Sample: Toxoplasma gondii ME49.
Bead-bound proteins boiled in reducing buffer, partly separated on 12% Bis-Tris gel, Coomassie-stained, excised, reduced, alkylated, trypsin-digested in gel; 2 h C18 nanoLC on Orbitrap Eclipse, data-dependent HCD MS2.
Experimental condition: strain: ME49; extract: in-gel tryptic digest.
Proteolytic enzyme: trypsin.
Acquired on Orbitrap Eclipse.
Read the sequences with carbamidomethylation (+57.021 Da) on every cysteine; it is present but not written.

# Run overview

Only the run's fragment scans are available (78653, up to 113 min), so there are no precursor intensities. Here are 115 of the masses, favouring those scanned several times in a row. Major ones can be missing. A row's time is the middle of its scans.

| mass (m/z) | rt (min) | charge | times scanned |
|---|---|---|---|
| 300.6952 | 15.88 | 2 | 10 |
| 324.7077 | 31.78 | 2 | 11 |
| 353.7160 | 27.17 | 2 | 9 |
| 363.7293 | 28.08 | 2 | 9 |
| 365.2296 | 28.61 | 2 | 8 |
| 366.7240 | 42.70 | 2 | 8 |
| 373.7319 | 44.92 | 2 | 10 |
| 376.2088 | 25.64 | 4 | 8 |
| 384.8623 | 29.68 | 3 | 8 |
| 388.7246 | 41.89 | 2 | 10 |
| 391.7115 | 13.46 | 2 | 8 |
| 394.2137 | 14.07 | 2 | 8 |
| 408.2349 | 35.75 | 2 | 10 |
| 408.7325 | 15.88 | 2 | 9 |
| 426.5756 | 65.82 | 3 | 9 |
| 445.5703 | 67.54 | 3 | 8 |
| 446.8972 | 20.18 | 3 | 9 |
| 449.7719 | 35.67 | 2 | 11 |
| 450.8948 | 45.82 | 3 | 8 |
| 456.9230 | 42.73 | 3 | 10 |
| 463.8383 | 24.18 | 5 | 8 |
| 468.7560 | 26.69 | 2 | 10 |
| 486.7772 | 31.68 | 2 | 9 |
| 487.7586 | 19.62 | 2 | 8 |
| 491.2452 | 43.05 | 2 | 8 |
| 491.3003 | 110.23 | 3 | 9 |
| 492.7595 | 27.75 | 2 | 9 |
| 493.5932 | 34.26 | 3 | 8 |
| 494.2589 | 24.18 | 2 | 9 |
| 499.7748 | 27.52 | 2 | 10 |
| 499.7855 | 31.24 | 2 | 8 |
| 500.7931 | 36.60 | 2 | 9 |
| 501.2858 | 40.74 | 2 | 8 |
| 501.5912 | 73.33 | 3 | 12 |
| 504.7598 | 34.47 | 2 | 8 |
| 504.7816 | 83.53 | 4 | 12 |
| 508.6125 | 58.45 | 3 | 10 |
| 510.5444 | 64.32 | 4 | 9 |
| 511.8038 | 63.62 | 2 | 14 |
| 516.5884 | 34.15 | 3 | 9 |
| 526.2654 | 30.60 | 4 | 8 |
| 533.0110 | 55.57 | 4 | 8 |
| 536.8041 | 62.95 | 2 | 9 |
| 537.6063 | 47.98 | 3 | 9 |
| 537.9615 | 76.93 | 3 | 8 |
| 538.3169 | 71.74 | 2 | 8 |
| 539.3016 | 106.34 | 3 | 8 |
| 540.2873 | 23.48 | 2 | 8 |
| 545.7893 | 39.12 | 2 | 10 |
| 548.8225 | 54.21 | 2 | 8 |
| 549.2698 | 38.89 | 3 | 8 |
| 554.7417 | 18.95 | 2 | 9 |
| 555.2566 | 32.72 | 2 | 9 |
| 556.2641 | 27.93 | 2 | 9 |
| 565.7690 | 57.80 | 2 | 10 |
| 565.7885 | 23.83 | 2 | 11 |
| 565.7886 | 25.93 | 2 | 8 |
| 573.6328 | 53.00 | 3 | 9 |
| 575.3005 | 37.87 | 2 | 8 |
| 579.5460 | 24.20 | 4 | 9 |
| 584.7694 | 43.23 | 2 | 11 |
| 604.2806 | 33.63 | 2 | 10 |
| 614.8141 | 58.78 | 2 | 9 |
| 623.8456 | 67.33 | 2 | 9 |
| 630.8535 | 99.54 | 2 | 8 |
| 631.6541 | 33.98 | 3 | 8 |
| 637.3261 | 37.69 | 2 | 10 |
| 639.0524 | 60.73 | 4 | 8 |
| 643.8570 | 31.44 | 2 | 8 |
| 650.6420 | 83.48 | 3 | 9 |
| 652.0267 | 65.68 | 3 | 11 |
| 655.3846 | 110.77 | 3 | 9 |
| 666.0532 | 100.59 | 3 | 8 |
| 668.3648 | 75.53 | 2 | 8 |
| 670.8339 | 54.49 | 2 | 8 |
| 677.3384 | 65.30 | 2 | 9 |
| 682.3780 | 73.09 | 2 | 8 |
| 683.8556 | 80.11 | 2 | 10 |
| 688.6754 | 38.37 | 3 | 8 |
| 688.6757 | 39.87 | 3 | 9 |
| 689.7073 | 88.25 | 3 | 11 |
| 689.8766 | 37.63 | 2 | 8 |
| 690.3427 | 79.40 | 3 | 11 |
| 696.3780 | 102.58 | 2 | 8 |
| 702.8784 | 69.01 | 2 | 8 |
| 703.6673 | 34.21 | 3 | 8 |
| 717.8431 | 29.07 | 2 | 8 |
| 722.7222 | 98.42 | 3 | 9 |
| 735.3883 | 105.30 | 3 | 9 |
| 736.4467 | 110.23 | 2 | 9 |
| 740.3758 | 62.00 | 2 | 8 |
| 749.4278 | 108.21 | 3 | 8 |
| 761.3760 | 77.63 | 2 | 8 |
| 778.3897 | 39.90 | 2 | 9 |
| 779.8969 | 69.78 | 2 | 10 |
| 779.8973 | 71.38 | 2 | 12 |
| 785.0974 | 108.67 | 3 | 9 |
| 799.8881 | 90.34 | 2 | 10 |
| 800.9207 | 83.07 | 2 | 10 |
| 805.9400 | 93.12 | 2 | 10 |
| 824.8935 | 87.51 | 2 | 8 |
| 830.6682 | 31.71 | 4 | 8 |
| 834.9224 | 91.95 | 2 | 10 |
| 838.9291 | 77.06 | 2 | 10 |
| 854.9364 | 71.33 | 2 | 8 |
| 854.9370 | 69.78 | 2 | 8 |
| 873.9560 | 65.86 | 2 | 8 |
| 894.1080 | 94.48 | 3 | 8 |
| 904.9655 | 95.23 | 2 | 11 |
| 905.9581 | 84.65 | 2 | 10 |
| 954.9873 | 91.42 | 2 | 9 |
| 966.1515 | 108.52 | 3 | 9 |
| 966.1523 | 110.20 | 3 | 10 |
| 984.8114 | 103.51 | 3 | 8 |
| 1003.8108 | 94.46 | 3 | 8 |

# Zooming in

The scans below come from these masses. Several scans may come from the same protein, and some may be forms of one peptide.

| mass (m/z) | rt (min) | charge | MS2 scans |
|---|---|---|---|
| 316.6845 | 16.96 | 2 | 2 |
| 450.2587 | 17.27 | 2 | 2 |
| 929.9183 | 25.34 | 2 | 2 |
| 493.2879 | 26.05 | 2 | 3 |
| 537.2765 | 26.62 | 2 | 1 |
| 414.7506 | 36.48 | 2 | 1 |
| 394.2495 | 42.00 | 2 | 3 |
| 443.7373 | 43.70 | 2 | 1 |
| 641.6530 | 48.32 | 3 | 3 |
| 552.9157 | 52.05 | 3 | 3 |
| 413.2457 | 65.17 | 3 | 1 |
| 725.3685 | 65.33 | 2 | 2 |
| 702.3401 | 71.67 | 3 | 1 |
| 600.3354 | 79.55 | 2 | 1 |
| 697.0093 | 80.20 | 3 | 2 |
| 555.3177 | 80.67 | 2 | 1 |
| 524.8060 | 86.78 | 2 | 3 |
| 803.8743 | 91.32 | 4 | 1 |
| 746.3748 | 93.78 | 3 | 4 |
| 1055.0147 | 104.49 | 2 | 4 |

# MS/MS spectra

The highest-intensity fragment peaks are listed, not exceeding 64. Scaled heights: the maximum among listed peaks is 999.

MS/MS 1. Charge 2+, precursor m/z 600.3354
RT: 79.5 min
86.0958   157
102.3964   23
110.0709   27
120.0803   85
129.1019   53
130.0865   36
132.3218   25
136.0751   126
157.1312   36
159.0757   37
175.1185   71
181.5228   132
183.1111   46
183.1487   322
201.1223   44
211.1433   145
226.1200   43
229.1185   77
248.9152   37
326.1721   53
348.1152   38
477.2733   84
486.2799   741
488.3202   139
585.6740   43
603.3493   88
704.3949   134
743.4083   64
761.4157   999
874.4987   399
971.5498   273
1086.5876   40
Proposed peptide: LDPLGTDLLSR (prob. 99%)
Protein: Cyclin-dependent kinase 2 homolog (TGME49_218220, A0A125YRL7)
Fragment ions:
y(1)+: 175.1185
y(4)+: 488.3202
y(5)+: 603.3493
y(6)+: 704.3949
y(7)+: 761.4157
y(8)+: 874.4987
y(9)+: 971.5498
y(9)++: 486.2799
y(10)+: 1086.5876
b(2)+: 229.1185
b(3)+: 326.1721
y(7)-H2O+: 743.4083
y(9)-H2O++: 477.2733
a(2)+: 201.1223
int. GT: 159.0757
int. PL-CO: 183.1487
int. PL: 211.1433
L/I immonium: 86.0958

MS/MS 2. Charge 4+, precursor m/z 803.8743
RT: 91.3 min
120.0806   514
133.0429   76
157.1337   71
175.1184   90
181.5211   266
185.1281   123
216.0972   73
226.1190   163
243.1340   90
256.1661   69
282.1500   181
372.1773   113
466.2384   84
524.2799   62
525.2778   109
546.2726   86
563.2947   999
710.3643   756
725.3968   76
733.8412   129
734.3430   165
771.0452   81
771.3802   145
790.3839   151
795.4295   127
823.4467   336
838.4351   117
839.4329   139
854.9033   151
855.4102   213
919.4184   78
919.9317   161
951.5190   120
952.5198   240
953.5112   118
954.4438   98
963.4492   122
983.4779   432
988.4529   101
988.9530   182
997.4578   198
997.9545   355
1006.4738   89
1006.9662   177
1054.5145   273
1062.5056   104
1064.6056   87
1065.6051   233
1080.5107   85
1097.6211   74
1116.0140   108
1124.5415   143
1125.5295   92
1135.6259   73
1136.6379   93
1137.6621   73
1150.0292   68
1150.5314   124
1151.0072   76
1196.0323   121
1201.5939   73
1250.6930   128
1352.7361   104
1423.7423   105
Proposed peptide: IEEFKPEHNPGGMLEESSFACLFPQYR (prob. 99%)
Protein: KRR1 small subunit processome component (TGME49_262070, A0A125YI24)
Fragment ions:
y(1)+: 175.1184
y(3)+: 466.2384
y(4)+: 563.2947
y(4)++: 282.1500
y(5)+: 710.3643
y(6)+: 823.4467
y(7)+: 983.4779
y(8)+: 1054.5145
y(9)+: 1201.5939
b(2)+: 243.1340
b(3)+: 372.1773
b(9)+: 1124.5415
b(13)++: 733.8412
b(14)++: 790.3839
b(15)++: 854.9033
b(16)++: 919.4184
y(4)-NH3+: 546.2726
b(18)-H2O++: 997.4578
b(18)-NH3++: 997.9545
int. PQ: 226.1190
F immonium: 120.0806
C(cam) immonium: 133.0429
b(13)++ isotope: 734.3430
b(15)++ isotope: 855.4102

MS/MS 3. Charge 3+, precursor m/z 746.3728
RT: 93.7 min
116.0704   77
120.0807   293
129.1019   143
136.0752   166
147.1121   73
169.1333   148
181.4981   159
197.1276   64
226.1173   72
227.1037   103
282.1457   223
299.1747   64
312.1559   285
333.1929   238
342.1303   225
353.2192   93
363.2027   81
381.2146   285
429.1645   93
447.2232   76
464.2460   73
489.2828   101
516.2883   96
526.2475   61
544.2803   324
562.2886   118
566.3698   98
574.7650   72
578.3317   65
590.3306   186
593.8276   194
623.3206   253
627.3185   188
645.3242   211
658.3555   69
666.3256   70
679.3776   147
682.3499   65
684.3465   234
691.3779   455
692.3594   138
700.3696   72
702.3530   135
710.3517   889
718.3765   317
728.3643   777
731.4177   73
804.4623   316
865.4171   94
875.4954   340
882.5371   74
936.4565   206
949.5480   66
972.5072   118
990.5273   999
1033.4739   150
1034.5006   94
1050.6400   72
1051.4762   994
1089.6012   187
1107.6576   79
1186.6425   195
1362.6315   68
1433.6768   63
Proposed peptide: KFFAESPEDPVDALTTGVWK (prob. 99%)
Protein: Dense granule protein DG32 (TGME49_297880, A0A125YME4)
Fragment ions:
y(1)+: 147.1121
y(2)+: 333.1929
y(4)+: 489.2828
y(5)+: 590.3306
y(6)+: 691.3779
y(7)+: 804.4623
y(8)+: 875.4954
y(9)+: 990.5273
y(10)+: 1089.6012
y(11)+: 1186.6425
y(11)++: 593.8276
b(5)+: 623.3206
b(6)+: 710.3517
b(8)+: 936.4565
b(9)+: 1051.4762
b(10)++: 574.7650
b(12)+: 1362.6315
y(1)-H2O+: 129.1019
y(9)-H2O+: 972.5072
b(9)-H2O+: 1033.4739
int. PV-CO: 169.1333
int. PV: 197.1276
int. PE: 227.1037
int. DPV: 312.1559
int. PED: 342.1303
int. SPED: 429.1645
F immonium: 120.0807

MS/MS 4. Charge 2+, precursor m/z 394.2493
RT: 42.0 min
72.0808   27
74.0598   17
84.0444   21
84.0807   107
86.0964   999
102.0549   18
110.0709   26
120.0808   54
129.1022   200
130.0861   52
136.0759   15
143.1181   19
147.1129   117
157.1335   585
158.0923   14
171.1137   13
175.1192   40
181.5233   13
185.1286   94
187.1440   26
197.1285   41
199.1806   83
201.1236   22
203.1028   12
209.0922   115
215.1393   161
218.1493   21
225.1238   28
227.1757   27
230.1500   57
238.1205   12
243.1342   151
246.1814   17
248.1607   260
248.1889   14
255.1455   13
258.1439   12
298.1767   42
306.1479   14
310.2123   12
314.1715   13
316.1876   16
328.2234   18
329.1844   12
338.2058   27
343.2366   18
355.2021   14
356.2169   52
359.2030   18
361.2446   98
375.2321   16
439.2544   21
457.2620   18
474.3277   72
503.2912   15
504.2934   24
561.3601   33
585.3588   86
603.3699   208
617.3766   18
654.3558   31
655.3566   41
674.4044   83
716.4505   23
Proposed peptide: AIELLTK (prob. 99%)
Protein: KRR1 small subunit processome component (TGME49_262070, A0A125YI24)
Fragment ions:
y(1)+: 147.1129
y(2)+: 248.1607
y(3)+: 361.2446
y(4)+: 474.3277
y(5)+: 603.3699
y(6)+: 716.4505
b(2)+: 185.1286
b(3)+: 314.1715
y(1)-H2O+: 129.1022
y(1)-NH3+: 130.0861
y(2)-H2O+: 230.1500
y(3)-H2O+: 343.2366
y(5)-H2O+: 585.3588
a(2)+: 157.1335
int. LT-CO: 187.1440
int. LT-H2O: 197.1285
int. LL-CO: 199.1806
int. LT: 215.1393
int. IE-H2O: 225.1238
int. LL: 227.1757
int. IE: 243.1342
int. LLT-H2O: 310.2123
int. LLT: 328.2234
int. IEL-H2O: 338.2058
int. IEL: 356.2169
T immonium: 74.0598
E-H2O immonium: 84.0444
K-NH3 immonium: 84.0807
L/I immonium: 86.0964
E immonium: 102.0549

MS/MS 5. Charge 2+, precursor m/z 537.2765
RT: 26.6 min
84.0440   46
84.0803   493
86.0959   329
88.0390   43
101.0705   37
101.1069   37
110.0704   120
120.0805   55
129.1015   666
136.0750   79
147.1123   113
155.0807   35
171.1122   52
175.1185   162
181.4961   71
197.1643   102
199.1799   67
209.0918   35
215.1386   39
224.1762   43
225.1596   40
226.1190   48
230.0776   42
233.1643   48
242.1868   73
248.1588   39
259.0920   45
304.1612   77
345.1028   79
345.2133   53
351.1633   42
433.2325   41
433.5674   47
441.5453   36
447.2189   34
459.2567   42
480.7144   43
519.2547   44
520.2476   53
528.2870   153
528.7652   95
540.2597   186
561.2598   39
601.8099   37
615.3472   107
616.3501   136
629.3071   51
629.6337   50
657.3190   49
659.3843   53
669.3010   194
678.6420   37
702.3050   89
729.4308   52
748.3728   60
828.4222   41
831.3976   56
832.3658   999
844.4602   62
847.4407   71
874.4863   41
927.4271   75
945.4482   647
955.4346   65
Proposed peptide: KLYEAYMR (prob. 99%)
Protein: Dense granule protein DG32 (TGME49_297880, A0A125YME4)
Fragment ions:
y(1)+: 175.1185
y(4)+: 540.2597
y(5)+: 669.3010
y(6)+: 832.3658
y(7)+: 945.4482
b(2)+: 242.1868
b(2)-H2O+: 224.1762
b(2)-NH3+: 225.1596
a(1)+: 101.1069
prec-NH3++: 528.7652
E-H2O immonium: 84.0440
K-NH3 immonium: 84.0803
L/I immonium: 86.0959
Y immonium: 136.0750

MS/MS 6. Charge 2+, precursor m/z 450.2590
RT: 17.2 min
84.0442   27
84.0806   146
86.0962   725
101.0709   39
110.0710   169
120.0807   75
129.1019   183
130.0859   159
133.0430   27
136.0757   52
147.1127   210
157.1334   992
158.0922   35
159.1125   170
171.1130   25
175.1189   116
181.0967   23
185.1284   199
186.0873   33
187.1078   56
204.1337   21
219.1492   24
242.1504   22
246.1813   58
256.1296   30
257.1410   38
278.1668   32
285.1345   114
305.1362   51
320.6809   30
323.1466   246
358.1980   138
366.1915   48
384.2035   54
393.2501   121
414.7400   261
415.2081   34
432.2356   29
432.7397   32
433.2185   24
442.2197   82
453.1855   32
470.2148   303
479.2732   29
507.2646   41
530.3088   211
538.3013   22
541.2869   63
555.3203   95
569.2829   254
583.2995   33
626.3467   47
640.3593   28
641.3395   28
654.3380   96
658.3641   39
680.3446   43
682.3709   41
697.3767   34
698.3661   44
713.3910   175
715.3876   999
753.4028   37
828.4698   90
Proposed peptide: ALGQHFVK (prob. 99%)
Protein: KRR1 small subunit processome component (TGME49_262070, A0A125YI24)
Fragment ions:
y(1)+: 147.1127
y(2)+: 246.1813
y(3)+: 393.2501
y(4)+: 530.3088
y(5)+: 658.3641
y(6)+: 715.3876
y(6)++: 358.1980
y(7)+: 828.4698
y(7)++: 414.7400
b(2)+: 185.1284
b(3)+: 242.1504
b(5)+: 507.2646
b(6)+: 654.3380
b(7)+: 753.4028
y(1)-H2O+: 129.1019
y(1)-NH3+: 130.0859
y(5)-NH3+: 641.3395
y(6)-NH3+: 698.3661
a(2)+: 157.1334
a(5)+: 479.2732
int. GQ-CO: 158.0922
int. LG: 171.1130
int. GQ: 186.0873
int. HF-CO: 257.1410
int. HF: 285.1345
int. GQH: 323.1466
int. HFV: 384.2035
int. GQHF: 470.2148
Q-NH3 immonium: 84.0442
K-NH3 immonium: 84.0806
L/I immonium: 86.0962
Q immonium: 101.0709
H immonium: 110.0710
F immonium: 120.0807

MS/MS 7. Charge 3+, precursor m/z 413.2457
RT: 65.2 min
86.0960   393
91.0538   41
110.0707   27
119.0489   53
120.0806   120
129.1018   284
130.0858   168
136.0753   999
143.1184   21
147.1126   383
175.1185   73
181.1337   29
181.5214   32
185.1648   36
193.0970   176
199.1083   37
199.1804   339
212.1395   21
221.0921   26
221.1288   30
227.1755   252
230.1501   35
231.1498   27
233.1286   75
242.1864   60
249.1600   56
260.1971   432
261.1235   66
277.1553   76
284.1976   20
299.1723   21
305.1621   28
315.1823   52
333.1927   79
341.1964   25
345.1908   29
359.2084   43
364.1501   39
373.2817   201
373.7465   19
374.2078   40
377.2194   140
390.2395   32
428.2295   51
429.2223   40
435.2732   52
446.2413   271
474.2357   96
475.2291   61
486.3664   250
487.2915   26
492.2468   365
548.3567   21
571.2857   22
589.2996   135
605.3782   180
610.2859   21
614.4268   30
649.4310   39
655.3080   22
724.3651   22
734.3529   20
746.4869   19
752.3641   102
Proposed peptide: KTFDPYIIIK (prob. 99%)
Protein: KRR1 small subunit processome component (TGME49_262070, A0A125YI24)
Fragment ions:
y(1)+: 147.1126
y(2)+: 260.1971
y(3)+: 373.2817
y(4)+: 486.3664
y(5)+: 649.4310
y(6)+: 746.4869
y(6)++: 373.7465
b(2)+: 230.1501
b(3)+: 377.2194
b(4)+: 492.2468
b(5)+: 589.2996
b(6)+: 752.3641
y(1)-H2O+: 129.1018
y(1)-NH3+: 130.0858
y(2)-H2O+: 242.1864
b(2)-H2O+: 212.1395
b(3)-H2O+: 359.2084
b(4)-H2O+: 474.2357
b(5)-H2O+: 571.2857
b(6)-H2O+: 734.3529
a(6)+: 724.3651
int. II-CO: 199.1804
int. II: 227.1755
int. PY-CO: 233.1286
int. YI-CO: 249.1600
int. PY: 261.1235
int. YI: 277.1553
int. TFD: 364.1501
int. PYI: 374.2078
int. YII: 390.2395
int. PYII: 487.2915
L/I immonium: 86.0960
F immonium: 120.0806
Y immonium: 136.0753

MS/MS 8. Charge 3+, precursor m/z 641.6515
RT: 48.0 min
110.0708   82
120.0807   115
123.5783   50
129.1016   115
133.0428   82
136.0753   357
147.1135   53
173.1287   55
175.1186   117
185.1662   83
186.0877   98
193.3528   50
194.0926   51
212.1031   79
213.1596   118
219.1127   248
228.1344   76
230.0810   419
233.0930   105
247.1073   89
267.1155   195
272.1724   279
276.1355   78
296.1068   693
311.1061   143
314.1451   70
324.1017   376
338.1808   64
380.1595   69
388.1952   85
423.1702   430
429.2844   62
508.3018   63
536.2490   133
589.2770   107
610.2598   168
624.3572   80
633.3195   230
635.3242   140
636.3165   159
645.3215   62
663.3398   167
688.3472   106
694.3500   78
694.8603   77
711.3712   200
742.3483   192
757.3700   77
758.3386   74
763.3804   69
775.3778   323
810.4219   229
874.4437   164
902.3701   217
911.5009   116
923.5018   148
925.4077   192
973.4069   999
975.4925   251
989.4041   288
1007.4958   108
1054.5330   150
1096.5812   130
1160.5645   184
Proposed peptide: CYVLVQGQTVSVM[Oxidation]GTHK (prob. 99%)
Protein: KRR1 small subunit processome component (TGME49_262070, A0A125YI24)
Fragment ions:
y(1)+: 147.1135
y(5)+: 589.2770
y(6)+: 688.3472
y(7)+: 775.3778
y(7)++: 388.1952
y(8)+: 874.4437
y(9)+: 975.4925
y(11)+: 1160.5645
y(13)++: 694.3500
b(2)+: 324.1017
b(3)+: 423.1702
b(4)+: 536.2490
b(5)+: 635.3242
b(6)+: 763.3804
y(1)-H2O+: 129.1016
y(7)-H2O+: 757.3700
y(9)-CH4SO+: 911.5009
y(11)-CH4SO+: 1096.5812
a(1)+: 133.0428
a(2)+: 296.1068
int. QGQ: 314.1451
H immonium: 110.0708
Y immonium: 136.0753

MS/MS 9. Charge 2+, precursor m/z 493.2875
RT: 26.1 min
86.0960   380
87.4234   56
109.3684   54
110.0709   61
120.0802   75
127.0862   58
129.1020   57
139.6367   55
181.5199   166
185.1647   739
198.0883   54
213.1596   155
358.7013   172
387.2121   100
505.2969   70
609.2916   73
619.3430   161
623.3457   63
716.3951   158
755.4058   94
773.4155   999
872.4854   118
Proposed peptide: LVGPNGSTLK (prob. 99%)
Protein: KRR1 small subunit processome component (TGME49_262070, A0A125YI24)
Fragment ions:
y(5)+: 505.2969
y(6)+: 619.3430
y(7)+: 716.3951
y(7)++: 358.7013
y(8)+: 773.4155
y(8)++: 387.2121
y(9)+: 872.4854
b(2)+: 213.1596
y(1)-H2O+: 129.1020
y(8)-H2O+: 755.4058
a(2)+: 185.1647
L/I immonium: 86.0960

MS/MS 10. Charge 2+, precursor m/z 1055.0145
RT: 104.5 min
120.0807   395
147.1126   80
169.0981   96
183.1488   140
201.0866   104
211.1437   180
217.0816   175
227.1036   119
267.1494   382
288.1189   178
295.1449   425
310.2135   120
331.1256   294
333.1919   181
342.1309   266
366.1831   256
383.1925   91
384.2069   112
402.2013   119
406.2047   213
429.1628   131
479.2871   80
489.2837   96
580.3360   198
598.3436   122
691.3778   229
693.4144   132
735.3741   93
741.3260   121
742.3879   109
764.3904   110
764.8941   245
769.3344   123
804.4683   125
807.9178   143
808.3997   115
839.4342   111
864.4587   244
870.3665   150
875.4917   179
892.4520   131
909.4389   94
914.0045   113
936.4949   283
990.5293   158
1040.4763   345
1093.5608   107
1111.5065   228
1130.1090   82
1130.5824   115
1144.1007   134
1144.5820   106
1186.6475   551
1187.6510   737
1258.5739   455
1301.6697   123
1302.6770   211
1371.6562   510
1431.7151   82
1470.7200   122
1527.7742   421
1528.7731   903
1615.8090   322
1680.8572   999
Compared with scan 3, the neutral mass is about 128.08 Da lighter. The peaks in common include that scan's y(1)+, y(2)+, y(4)+, y(6)+, y(7)+, y(8)+, y(9)+ and y(11)+.
Proposed peptide: FFAESPEDPVDALTTGVWK (prob. 99%)
Protein: Dense granule protein DG32 (TGME49_297880, A0A125YME4)
Fragment ions:
y(1)+: 147.1126
y(2)+: 333.1919
y(4)+: 489.2837
y(6)+: 691.3778
y(7)+: 804.4683
y(8)+: 875.4917
y(9)+: 990.5293
y(11)+: 1186.6475
y(12)+: 1301.6697
y(14)+: 1527.7742
y(14)++: 764.3904
y(15)++: 807.9178
b(2)+: 295.1449
b(3)+: 366.1831
a(2)+: 267.1494
int. AES: 288.1189
int. PED: 342.1309
int. PVDA: 383.1925
int. SPED: 429.1628
F immonium: 120.0807
y(11)+ isotope: 1187.6510

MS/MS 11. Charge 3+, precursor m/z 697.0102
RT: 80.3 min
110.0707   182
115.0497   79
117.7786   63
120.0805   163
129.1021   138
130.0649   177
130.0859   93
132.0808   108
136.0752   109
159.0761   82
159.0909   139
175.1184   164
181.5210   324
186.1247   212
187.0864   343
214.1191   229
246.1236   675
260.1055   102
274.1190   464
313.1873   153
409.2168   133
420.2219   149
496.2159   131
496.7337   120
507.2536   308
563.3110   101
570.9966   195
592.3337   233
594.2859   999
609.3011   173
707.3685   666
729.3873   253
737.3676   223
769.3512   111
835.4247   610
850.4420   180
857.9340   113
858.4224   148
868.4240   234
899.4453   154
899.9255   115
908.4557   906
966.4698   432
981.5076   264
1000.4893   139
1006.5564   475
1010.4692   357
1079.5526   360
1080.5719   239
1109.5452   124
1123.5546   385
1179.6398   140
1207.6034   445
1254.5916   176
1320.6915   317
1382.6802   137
Proposed peptide: SWTDAAHLQIMQLSSSSAR (prob. 99%)
Protein: Dense granule protein DG32 (TGME49_297880, A0A125YME4)
Fragment ions:
y(1)+: 175.1184
y(4)+: 420.2219
y(5)+: 507.2536
y(6)+: 594.2859
y(7)+: 707.3685
y(8)+: 835.4247
y(9)+: 966.4698
y(10)+: 1079.5526
y(11)+: 1207.6034
y(12)+: 1320.6915
y(13)++: 729.3873
y(16)++: 857.9340
y(17)++: 908.4557
b(2)+: 274.1190
b(9)+: 1010.4692
b(10)+: 1123.5546
b(11)+: 1254.5916
y(8)-H2O++: 409.2168
y(17)-H2O++: 899.4453
b(9)-H2O++: 496.7337
a(2)+: 246.1236
int. SA: 159.0761
int. MQ: 260.1055
H immonium: 110.0707
W immonium: 159.0909

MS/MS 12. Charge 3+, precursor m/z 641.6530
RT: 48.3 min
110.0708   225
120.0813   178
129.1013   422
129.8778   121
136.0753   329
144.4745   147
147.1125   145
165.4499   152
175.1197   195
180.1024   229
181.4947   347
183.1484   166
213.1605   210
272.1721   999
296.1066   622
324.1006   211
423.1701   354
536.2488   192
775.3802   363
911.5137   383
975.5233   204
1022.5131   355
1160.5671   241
Same precursor as scan 8 and at about the same time. Recurring here: that scan's b(2)+, b(3)+, b(4)+, y(1)+, y(7)+ and y(11)+.
Proposed peptide: CYVLVQGQTVSVM[Oxidation]GTHK (prob. 90%)
Protein: KRR1 small subunit processome component (TGME49_262070, A0A125YI24)
Fragment ions:
y(1)+: 147.1125
y(7)+: 775.3802
y(11)+: 1160.5671
b(2)+: 324.1006
b(3)+: 423.1701
b(4)+: 536.2488
y(1)-H2O+: 129.1013
a(2)+: 296.1066
H immonium: 110.0708
Y immonium: 136.0753

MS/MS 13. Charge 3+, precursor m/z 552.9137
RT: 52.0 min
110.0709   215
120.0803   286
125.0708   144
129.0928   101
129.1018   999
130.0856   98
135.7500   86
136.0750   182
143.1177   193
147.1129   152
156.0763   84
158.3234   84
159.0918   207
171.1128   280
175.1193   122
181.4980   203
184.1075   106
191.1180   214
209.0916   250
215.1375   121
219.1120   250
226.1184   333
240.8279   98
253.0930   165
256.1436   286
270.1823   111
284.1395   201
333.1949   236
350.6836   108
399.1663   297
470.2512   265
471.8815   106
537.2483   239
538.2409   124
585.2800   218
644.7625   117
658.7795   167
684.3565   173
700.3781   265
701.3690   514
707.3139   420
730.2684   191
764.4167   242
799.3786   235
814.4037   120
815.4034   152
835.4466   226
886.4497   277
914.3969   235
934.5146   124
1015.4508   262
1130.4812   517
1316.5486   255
Proposed peptide: DKPWDTDDVDHWK (prob. 99%)
Protein: KRR1 small subunit processome component (TGME49_262070, A0A125YI24)
Fragment ions:
y(1)+: 147.1129
y(2)+: 333.1949
y(3)+: 470.2512
y(4)+: 585.2800
y(5)+: 684.3565
y(6)+: 799.3786
y(7)+: 914.3969
y(8)+: 1015.4508
y(9)+: 1130.4812
y(10)+: 1316.5486
y(10)++: 658.7795
y(11)++: 707.3139
y(1)-H2O+: 129.1018
y(1)-NH3+: 130.0856
y(4)-H2O++: 284.1395
b(2)-H2O+: 226.1184
int. PWD: 399.1663
int. VDHW: 538.2409
int. PWDTDD: 730.2684
H immonium: 110.0709
W immonium: 159.0918

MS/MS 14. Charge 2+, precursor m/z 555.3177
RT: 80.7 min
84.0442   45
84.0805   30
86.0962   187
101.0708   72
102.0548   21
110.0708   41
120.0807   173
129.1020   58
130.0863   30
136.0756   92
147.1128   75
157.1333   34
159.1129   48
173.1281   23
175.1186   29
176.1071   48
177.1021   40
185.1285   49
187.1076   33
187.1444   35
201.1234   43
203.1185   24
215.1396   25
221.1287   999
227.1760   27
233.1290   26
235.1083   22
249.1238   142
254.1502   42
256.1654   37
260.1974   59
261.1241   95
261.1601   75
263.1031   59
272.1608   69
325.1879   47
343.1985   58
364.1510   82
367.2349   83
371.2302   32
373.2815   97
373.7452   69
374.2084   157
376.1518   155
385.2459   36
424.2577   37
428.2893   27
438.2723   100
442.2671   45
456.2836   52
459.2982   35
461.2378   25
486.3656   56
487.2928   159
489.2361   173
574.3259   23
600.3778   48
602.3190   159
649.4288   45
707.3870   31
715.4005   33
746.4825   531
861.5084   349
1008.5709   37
Against scan 7, this peptide measures about 128.09 Da lighter. Shared peaks include that scan's y(1)+, y(2)+, y(3)+, y(4)+, y(5)+, y(6)+ and y(6)++. Shifted by that mass: that scan's b(3)+ to 249.1238 (b(2)+ here), b(4)+ to 364.1510 (b(3)+ here).
Proposed peptide: TFDPYIIIK (prob. 99%)
Protein: KRR1 small subunit processome component (TGME49_262070, A0A125YI24)
Fragment ions:
y(1)+: 147.1128
y(2)+: 260.1974
y(3)+: 373.2815
y(4)+: 486.3656
y(5)+: 649.4288
y(6)+: 746.4825
y(6)++: 373.7452
y(7)+: 861.5084
y(8)+: 1008.5709
b(2)+: 249.1238
b(3)+: 364.1510
y(1)-H2O+: 129.1020
y(1)-NH3+: 130.0863
a(2)+: 221.1287
int. II: 227.1760
int. PY-CO: 233.1290
int. FD-CO: 235.1083
int. PY: 261.1241
int. FD: 263.1031
int. PYI: 374.2084
int. DPY: 376.1518
int. PYII: 487.2928
int. DPYI: 489.2361
int. PYIII: 600.3778
K-NH3 immonium: 84.0805
L/I immonium: 86.0962
F immonium: 120.0807
Y immonium: 136.0756

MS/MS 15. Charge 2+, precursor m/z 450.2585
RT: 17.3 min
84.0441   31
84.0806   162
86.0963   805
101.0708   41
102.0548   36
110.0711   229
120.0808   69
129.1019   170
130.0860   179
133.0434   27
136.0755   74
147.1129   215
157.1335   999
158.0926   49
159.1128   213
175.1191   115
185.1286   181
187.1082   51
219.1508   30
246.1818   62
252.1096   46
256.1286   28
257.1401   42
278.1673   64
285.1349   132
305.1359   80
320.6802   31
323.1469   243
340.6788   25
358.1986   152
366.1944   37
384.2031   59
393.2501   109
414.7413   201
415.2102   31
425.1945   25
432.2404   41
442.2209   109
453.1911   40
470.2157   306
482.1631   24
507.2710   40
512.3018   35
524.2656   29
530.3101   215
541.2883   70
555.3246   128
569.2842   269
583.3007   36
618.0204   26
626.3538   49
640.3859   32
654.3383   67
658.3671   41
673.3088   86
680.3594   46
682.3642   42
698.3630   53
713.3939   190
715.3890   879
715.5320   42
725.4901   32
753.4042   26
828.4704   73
Same precursor as scan 6 and at about the same time. The peaks in common include that scan's y(2)+, y(3)+, y(4)+, y(5)+, y(6)+, y(6)++, y(7)+ and y(7)++.
Proposed peptide: ALGQHFVK (prob. 99%)
Protein: KRR1 small subunit processome component (TGME49_262070, A0A125YI24)
Fragment ions:
y(1)+: 147.1129
y(2)+: 246.1818
y(3)+: 393.2501
y(4)+: 530.3101
y(5)+: 658.3671
y(6)+: 715.3890
y(6)++: 358.1986
y(7)+: 828.4704
y(7)++: 414.7413
b(2)+: 185.1286
b(5)+: 507.2710
b(6)+: 654.3383
b(7)+: 753.4042
y(1)-H2O+: 129.1019
y(1)-NH3+: 130.0860
y(4)-H2O+: 512.3018
y(6)-NH3+: 698.3630
a(2)+: 157.1335
int. HF-CO: 257.1401
int. HF: 285.1349
int. GQH: 323.1469
int. HFV: 384.2031
int. GQHF: 470.2157
Q-NH3 immonium: 84.0441
K-NH3 immonium: 84.0806
L/I immonium: 86.0963
Q immonium: 101.0708
H immonium: 110.0711
F immonium: 120.0808

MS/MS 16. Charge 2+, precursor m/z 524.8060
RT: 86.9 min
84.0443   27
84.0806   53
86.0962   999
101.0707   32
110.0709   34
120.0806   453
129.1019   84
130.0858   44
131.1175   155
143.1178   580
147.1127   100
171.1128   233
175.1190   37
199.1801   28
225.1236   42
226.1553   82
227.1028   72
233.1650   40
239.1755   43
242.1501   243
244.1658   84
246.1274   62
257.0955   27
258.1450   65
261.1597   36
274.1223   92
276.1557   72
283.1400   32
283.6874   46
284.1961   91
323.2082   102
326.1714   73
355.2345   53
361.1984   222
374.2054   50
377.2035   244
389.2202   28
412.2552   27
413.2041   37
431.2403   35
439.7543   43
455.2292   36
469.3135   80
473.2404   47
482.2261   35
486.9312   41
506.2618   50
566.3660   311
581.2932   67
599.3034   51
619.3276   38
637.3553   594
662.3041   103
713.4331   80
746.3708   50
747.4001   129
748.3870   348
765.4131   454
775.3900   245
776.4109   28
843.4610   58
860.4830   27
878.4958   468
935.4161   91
Proposed peptide: GLLQLFTEK (prob. 99%)
Protein: Dense granule protein DG32 (TGME49_297880, A0A125YME4)
Fragment ions:
y(1)+: 147.1127
y(2)+: 276.1557
y(3)+: 377.2035
y(5)+: 637.3553
y(6)+: 765.4131
y(7)+: 878.4958
y(7)++: 439.7543
b(2)+: 171.1128
b(3)+: 284.1961
b(4)+: 412.2552
y(1)-H2O+: 129.1019
y(1)-NH3+: 130.0858
y(2)-H2O+: 258.1450
y(4)-H2O+: 506.2618
y(6)-H2O+: 747.4001
y(6)-NH3+: 748.3870
y(6)-H2O++: 374.2054
y(7)-H2O+: 860.4830
y(7)-NH3++: 431.2403
a(2)+: 143.1178
int. LF-CO: 233.1650
int. LQ: 242.1501
int. LF: 261.1597
int. LLQ: 355.2345
int. QLF: 389.2202
E-H2O immonium: 84.0443
K-NH3 immonium: 84.0806
L/I immonium: 86.0962
Q immonium: 101.0707
F immonium: 120.0806

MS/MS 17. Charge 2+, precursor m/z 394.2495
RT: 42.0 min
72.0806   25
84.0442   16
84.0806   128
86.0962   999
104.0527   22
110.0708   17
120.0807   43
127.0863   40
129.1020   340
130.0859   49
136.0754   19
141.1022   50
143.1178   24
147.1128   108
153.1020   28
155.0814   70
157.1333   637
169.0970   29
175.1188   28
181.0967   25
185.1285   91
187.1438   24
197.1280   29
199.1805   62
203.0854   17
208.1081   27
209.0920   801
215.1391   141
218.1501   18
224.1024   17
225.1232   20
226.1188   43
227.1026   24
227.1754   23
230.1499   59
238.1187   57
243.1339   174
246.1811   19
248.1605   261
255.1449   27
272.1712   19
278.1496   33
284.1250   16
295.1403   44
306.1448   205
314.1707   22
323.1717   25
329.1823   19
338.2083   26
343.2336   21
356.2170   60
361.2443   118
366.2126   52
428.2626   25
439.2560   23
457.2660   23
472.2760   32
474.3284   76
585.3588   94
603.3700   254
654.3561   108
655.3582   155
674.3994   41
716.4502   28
Same precursor as scan 4 and at about the same time. Recurring here: scan 4's b(2)+, b(3)+, y(1)+, y(2)+, y(3)+, y(4)+, y(5)+ and y(6)+.
Proposed peptide: AIELLTK (prob. 99%)
Protein: KRR1 small subunit processome component (TGME49_262070, A0A125YI24)
Fragment ions:
y(1)+: 147.1128
y(2)+: 248.1605
y(3)+: 361.2443
y(4)+: 474.3284
y(5)+: 603.3700
y(6)+: 716.4502
b(2)+: 185.1285
b(3)+: 314.1707
y(1)-H2O+: 129.1020
y(1)-NH3+: 130.0859
y(2)-H2O+: 230.1499
y(3)-H2O+: 343.2336
y(5)-H2O+: 585.3588
a(2)+: 157.1333
int. LT-CO: 187.1438
int. LT-H2O: 197.1280
int. LL-CO: 199.1805
int. LT: 215.1391
int. IE-H2O: 225.1232
int. LL: 227.1754
int. IE: 243.1339
int. IEL-H2O: 338.2083
int. IEL: 356.2170
int. ELLT: 457.2660
E-H2O immonium: 84.0442
K-NH3 immonium: 84.0806
L/I immonium: 86.0962

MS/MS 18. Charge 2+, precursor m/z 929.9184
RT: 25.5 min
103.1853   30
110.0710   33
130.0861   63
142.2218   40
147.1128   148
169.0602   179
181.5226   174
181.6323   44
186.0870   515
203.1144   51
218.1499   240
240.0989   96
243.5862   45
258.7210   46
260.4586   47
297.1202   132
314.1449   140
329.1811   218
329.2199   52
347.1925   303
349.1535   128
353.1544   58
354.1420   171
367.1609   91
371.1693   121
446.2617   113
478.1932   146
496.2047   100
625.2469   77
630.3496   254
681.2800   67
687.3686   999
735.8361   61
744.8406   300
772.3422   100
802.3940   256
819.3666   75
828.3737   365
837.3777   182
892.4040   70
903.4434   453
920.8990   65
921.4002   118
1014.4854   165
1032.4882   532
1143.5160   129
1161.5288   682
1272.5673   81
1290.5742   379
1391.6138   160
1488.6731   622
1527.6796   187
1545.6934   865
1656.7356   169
Proposed peptide: GQQGPTEEETDGPSVEAK (prob. 99%)
Protein: KRR1 small subunit processome component (TGME49_262070, A0A125YI24)
Fragment ions:
y(1)+: 147.1128
y(2)+: 218.1499
y(3)+: 347.1925
y(4)+: 446.2617
y(6)+: 630.3496
y(7)+: 687.3686
y(8)+: 802.3940
y(9)+: 903.4434
y(10)+: 1032.4882
y(11)+: 1161.5288
y(12)+: 1290.5742
y(13)+: 1391.6138
y(14)+: 1488.6731
y(14)++: 744.8406
y(15)+: 1545.6934
y(16)++: 837.3777
b(2)+: 186.0870
b(3)+: 314.1449
b(4)+: 371.1693
y(1)-NH3+: 130.0861
y(3)-H2O+: 329.1811
y(10)-H2O+: 1014.4854
y(11)-H2O+: 1143.5160
y(12)-H2O+: 1272.5673
y(14)-H2O++: 735.8361
y(15)-H2O+: 1527.6796
y(16)-NH3+: 1656.7356
y(16)-H2O++: 828.3737
y(17)-H2O++: 892.4040
b(2)-NH3+: 169.0602
b(3)-NH3+: 297.1202
b(4)-H2O+: 353.1544
b(4)-NH3+: 354.1420
b(7)-NH3+: 681.2800
prec-NH3++: 921.4002

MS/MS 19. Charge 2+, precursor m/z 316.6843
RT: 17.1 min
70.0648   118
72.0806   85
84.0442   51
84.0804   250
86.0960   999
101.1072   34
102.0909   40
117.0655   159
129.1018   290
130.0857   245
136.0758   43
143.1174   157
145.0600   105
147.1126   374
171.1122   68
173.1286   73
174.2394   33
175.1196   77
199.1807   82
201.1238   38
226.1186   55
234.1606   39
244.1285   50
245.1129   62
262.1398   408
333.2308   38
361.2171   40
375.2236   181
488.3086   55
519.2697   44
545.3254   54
Proposed peptide: not identified

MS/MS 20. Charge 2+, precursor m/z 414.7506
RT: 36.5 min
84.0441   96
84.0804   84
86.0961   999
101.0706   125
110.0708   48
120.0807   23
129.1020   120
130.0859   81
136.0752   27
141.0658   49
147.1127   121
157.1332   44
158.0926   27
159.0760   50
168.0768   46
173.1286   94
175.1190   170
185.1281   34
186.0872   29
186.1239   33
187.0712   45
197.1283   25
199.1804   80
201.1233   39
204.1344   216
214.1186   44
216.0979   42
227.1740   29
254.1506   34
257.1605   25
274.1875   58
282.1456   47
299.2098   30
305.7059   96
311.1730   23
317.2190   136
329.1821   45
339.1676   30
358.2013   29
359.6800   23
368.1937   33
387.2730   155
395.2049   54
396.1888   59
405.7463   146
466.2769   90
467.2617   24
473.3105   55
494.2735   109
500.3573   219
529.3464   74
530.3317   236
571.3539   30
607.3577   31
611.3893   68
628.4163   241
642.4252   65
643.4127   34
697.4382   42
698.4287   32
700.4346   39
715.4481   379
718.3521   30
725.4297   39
Proposed peptide: QGLGGVLGK (prob. 99%)
Protein: Dense granule protein DG32 (TGME49_297880, A0A125YME4)
Fragment ions:
y(1)+: 147.1127
y(2)+: 204.1344
y(3)+: 317.2190
y(5)+: 473.3105
y(6)+: 530.3317
y(7)+: 643.4127
y(8)+: 700.4346
b(2)+: 186.0872
y(1)-H2O+: 129.1020
y(1)-NH3+: 130.0859
y(2)-H2O+: 186.1239
y(3)-H2O+: 299.2098
b(2)-H2O+: 168.0768
b(3)-NH3+: 282.1456
b(4)-NH3+: 339.1676
b(5)-H2O+: 395.2049
b(5)-NH3+: 396.1888
b(6)-H2O+: 494.2735
b(7)-H2O+: 607.3577
a(1)+: 101.0706
a(2)+: 158.0926
prec-H2O++: 405.7463
int. GGV: 214.1186
Q-NH3 immonium: 84.0441
K-NH3 immonium: 84.0804
L/I immonium: 86.0961
Looks chimeric with: LSQILVR (2+, m/z 414.77): y(1)+ 175.1190, b(2)+ 201.1233, y(2)+ 274.1875, b(3)+ 329.1821, y(3)+ 387.2730, y(4)+ 500.3573, y(5)+ 628.4163, y(6)+ 715.4481

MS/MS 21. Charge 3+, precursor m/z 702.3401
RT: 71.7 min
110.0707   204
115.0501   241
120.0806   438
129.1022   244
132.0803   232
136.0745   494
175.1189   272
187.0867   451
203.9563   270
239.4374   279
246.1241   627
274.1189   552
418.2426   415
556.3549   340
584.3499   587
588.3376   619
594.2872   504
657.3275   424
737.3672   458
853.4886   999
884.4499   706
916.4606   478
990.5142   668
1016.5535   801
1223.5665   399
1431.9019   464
Relative to scan 11, the neutral mass is about 15.99 Da heavier. Recurring here: scan 11's b(2)+, y(1)+ and y(6)+. Shifted by that mass, divided by the ion's charge: scan 11's y(13)++ to 737.3672, y(17)++ to 916.4606.
Proposed peptide: SWTDAAHLQIM[Oxidation]QLSSSSAR (prob. 60%)
Protein: Dense granule protein DG32 (TGME49_297880, A0A125YME4), if the peptide is right
Fragment ions:
y(1)+: 175.1189
y(6)+: 594.2872
y(13)++: 737.3672
y(17)++: 916.4606
b(2)+: 274.1189
y(17)-CH4SO++: 884.4499
a(2)+: 246.1241
H immonium: 110.0707
Looks chimeric with: RGGISIPTAYVSSVEPVSASK (3+, m/z 702.38): b(6)+ 584.3499, y(6)+ 588.3376, b(9)+ 853.4886, y(10)+ 990.5142, b(10)+ 1016.5535

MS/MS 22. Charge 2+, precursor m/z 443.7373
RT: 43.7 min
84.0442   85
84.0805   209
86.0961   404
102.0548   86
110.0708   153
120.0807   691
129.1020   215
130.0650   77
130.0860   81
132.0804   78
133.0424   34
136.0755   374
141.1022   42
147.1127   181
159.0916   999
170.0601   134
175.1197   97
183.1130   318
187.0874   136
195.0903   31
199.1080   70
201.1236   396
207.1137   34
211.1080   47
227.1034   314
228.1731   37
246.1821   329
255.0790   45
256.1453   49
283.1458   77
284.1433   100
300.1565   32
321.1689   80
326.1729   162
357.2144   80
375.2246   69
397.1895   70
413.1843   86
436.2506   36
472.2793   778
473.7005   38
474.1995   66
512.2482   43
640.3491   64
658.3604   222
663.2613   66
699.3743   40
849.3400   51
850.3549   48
Proposed peptide: EVWPEVK (prob. 99%)
Protein: KRR1 small subunit processome component (TGME49_262070, A0A125YI24)
Fragment ions:
y(1)+: 147.1127
y(2)+: 246.1821
y(3)+: 375.2246
y(4)+: 472.2793
y(5)+: 658.3604
b(4)+: 512.2482
y(1)-H2O+: 129.1020
y(1)-NH3+: 130.0860
y(2)-H2O+: 228.1731
y(3)-H2O+: 357.2144
y(5)-H2O+: 640.3491
y(5)-NH3++: 321.1689
b(2)-H2O+: 211.1080
b(3)-H2O+: 397.1895
a(1)+: 102.0548
a(2)+: 201.1236
int. PE-CO: 199.1080
int. PE: 227.1034
int. PEV: 326.1729
int. WPE: 413.1843
E-H2O immonium: 84.0442
K-NH3 immonium: 84.0805
W immonium: 159.0916

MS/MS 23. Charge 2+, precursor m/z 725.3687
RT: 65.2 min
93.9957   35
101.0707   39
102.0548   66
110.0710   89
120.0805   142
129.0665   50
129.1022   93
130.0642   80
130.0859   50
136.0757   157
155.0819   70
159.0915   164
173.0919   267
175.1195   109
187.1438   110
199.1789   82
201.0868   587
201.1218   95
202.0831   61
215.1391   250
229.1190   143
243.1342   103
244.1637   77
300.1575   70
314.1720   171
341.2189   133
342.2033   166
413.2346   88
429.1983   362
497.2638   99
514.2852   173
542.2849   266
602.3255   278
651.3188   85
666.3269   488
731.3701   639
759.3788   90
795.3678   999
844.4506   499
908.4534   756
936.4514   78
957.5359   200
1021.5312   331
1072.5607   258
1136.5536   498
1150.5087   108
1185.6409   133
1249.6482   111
Proposed peptide: AELDLIEGSM[Oxidation]TVR (prob. 99%)
Protein: KRR1 small subunit processome component (TGME49_262070, A0A125YI24)
Fragment ions:
y(1)+: 175.1195
y(6)+: 666.3269
y(7)+: 795.3678
y(8)+: 908.4534
y(9)+: 1021.5312
y(10)+: 1136.5536
y(11)+: 1249.6482
b(2)+: 201.0868
b(3)+: 314.1720
b(4)+: 429.1983
b(5)+: 542.2849
y(6)-CH4SO+: 602.3255
y(7)-CH4SO+: 731.3701
y(8)-CH4SO+: 844.4506
y(9)-CH4SO+: 957.5359
y(10)-CH4SO+: 1072.5607
a(2)+: 173.0919
a(5)+: 514.2852
int. TV: 201.1218
int. EL-CO: 215.1391
int. LD: 229.1190
int. EL: 243.1342
int. IEG: 300.1575
int. LDL: 342.2033
E immonium: 102.0548

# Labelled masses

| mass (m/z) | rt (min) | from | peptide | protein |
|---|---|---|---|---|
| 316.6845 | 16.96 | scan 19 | unlabelled | - |
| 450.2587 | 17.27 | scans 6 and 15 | ALGQHFVK | KRR1 small subunit processome component (A0A125YI24) |
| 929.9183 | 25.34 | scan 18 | GQQGPTEEETDGPSVEAK | KRR1 small subunit processome component (A0A125YI24) |
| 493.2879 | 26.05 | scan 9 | LVGPNGSTLK | KRR1 small subunit processome component (A0A125YI24) |
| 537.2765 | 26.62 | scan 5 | KLYEAYMR | Dense granule protein DG32 (A0A125YME4) |
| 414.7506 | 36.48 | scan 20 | QGLGGVLGK | Dense granule protein DG32 (A0A125YME4) |
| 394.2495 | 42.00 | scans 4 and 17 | AIELLTK | KRR1 small subunit processome component (A0A125YI24) |
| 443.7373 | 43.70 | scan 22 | EVWPEVK | KRR1 small subunit processome component (A0A125YI24) |
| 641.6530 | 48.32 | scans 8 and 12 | CYVLVQGQTVSVM[Oxidation]GTHK | KRR1 small subunit processome component (A0A125YI24) |
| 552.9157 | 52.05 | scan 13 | DKPWDTDDVDHWK | KRR1 small subunit processome component (A0A125YI24) |
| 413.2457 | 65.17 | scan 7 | KTFDPYIIIK | KRR1 small subunit processome component (A0A125YI24) |
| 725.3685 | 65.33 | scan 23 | AELDLIEGSM[Oxidation]TVR | KRR1 small subunit processome component (A0A125YI24) |
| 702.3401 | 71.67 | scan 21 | SWTDAAHLQIM[Oxidation]QLSSSSAR (uncertain) | Dense granule protein DG32 (A0A125YME4), if the peptide is right |
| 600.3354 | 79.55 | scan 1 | LDPLGTDLLSR | Cyclin-dependent kinase 2 homolog (A0A125YRL7) |
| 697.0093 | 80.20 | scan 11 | SWTDAAHLQIMQLSSSSAR | Dense granule protein DG32 (A0A125YME4) |
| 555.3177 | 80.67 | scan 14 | TFDPYIIIK | KRR1 small subunit processome component (A0A125YI24) |
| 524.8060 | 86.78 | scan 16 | GLLQLFTEK | Dense granule protein DG32 (A0A125YME4) |
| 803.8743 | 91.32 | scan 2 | IEEFKPEHNPGGMLEESSFACLFPQYR | KRR1 small subunit processome component (A0A125YI24) |
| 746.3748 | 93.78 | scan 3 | KFFAESPEDPVDALTTGVWK | Dense granule protein DG32 (A0A125YME4) |
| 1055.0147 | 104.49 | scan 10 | FFAESPEDPVDALTTGVWK | Dense granule protein DG32 (A0A125YME4) |

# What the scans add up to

- Scans 2, 4, 6, 7, 8, 9, 12, 13, 14, 15, 17, 18, 22 and 23: 11 peptides of KRR1 small subunit processome component (TGME49_262070, A0A125YI24). These scans cover residues 8-25, 47-86, 92-98, 100-120, 124-133 and 182-215 of its 394 residues.
- Scans 3, 5, 10, 11, 16 and 20: 6 peptides of Dense granule protein DG32 (TGME49_297880, A0A125YME4). These scans cover residues 65-73, 118-154 and 182-200 of its 219 residues. Scan 21 may belong here too.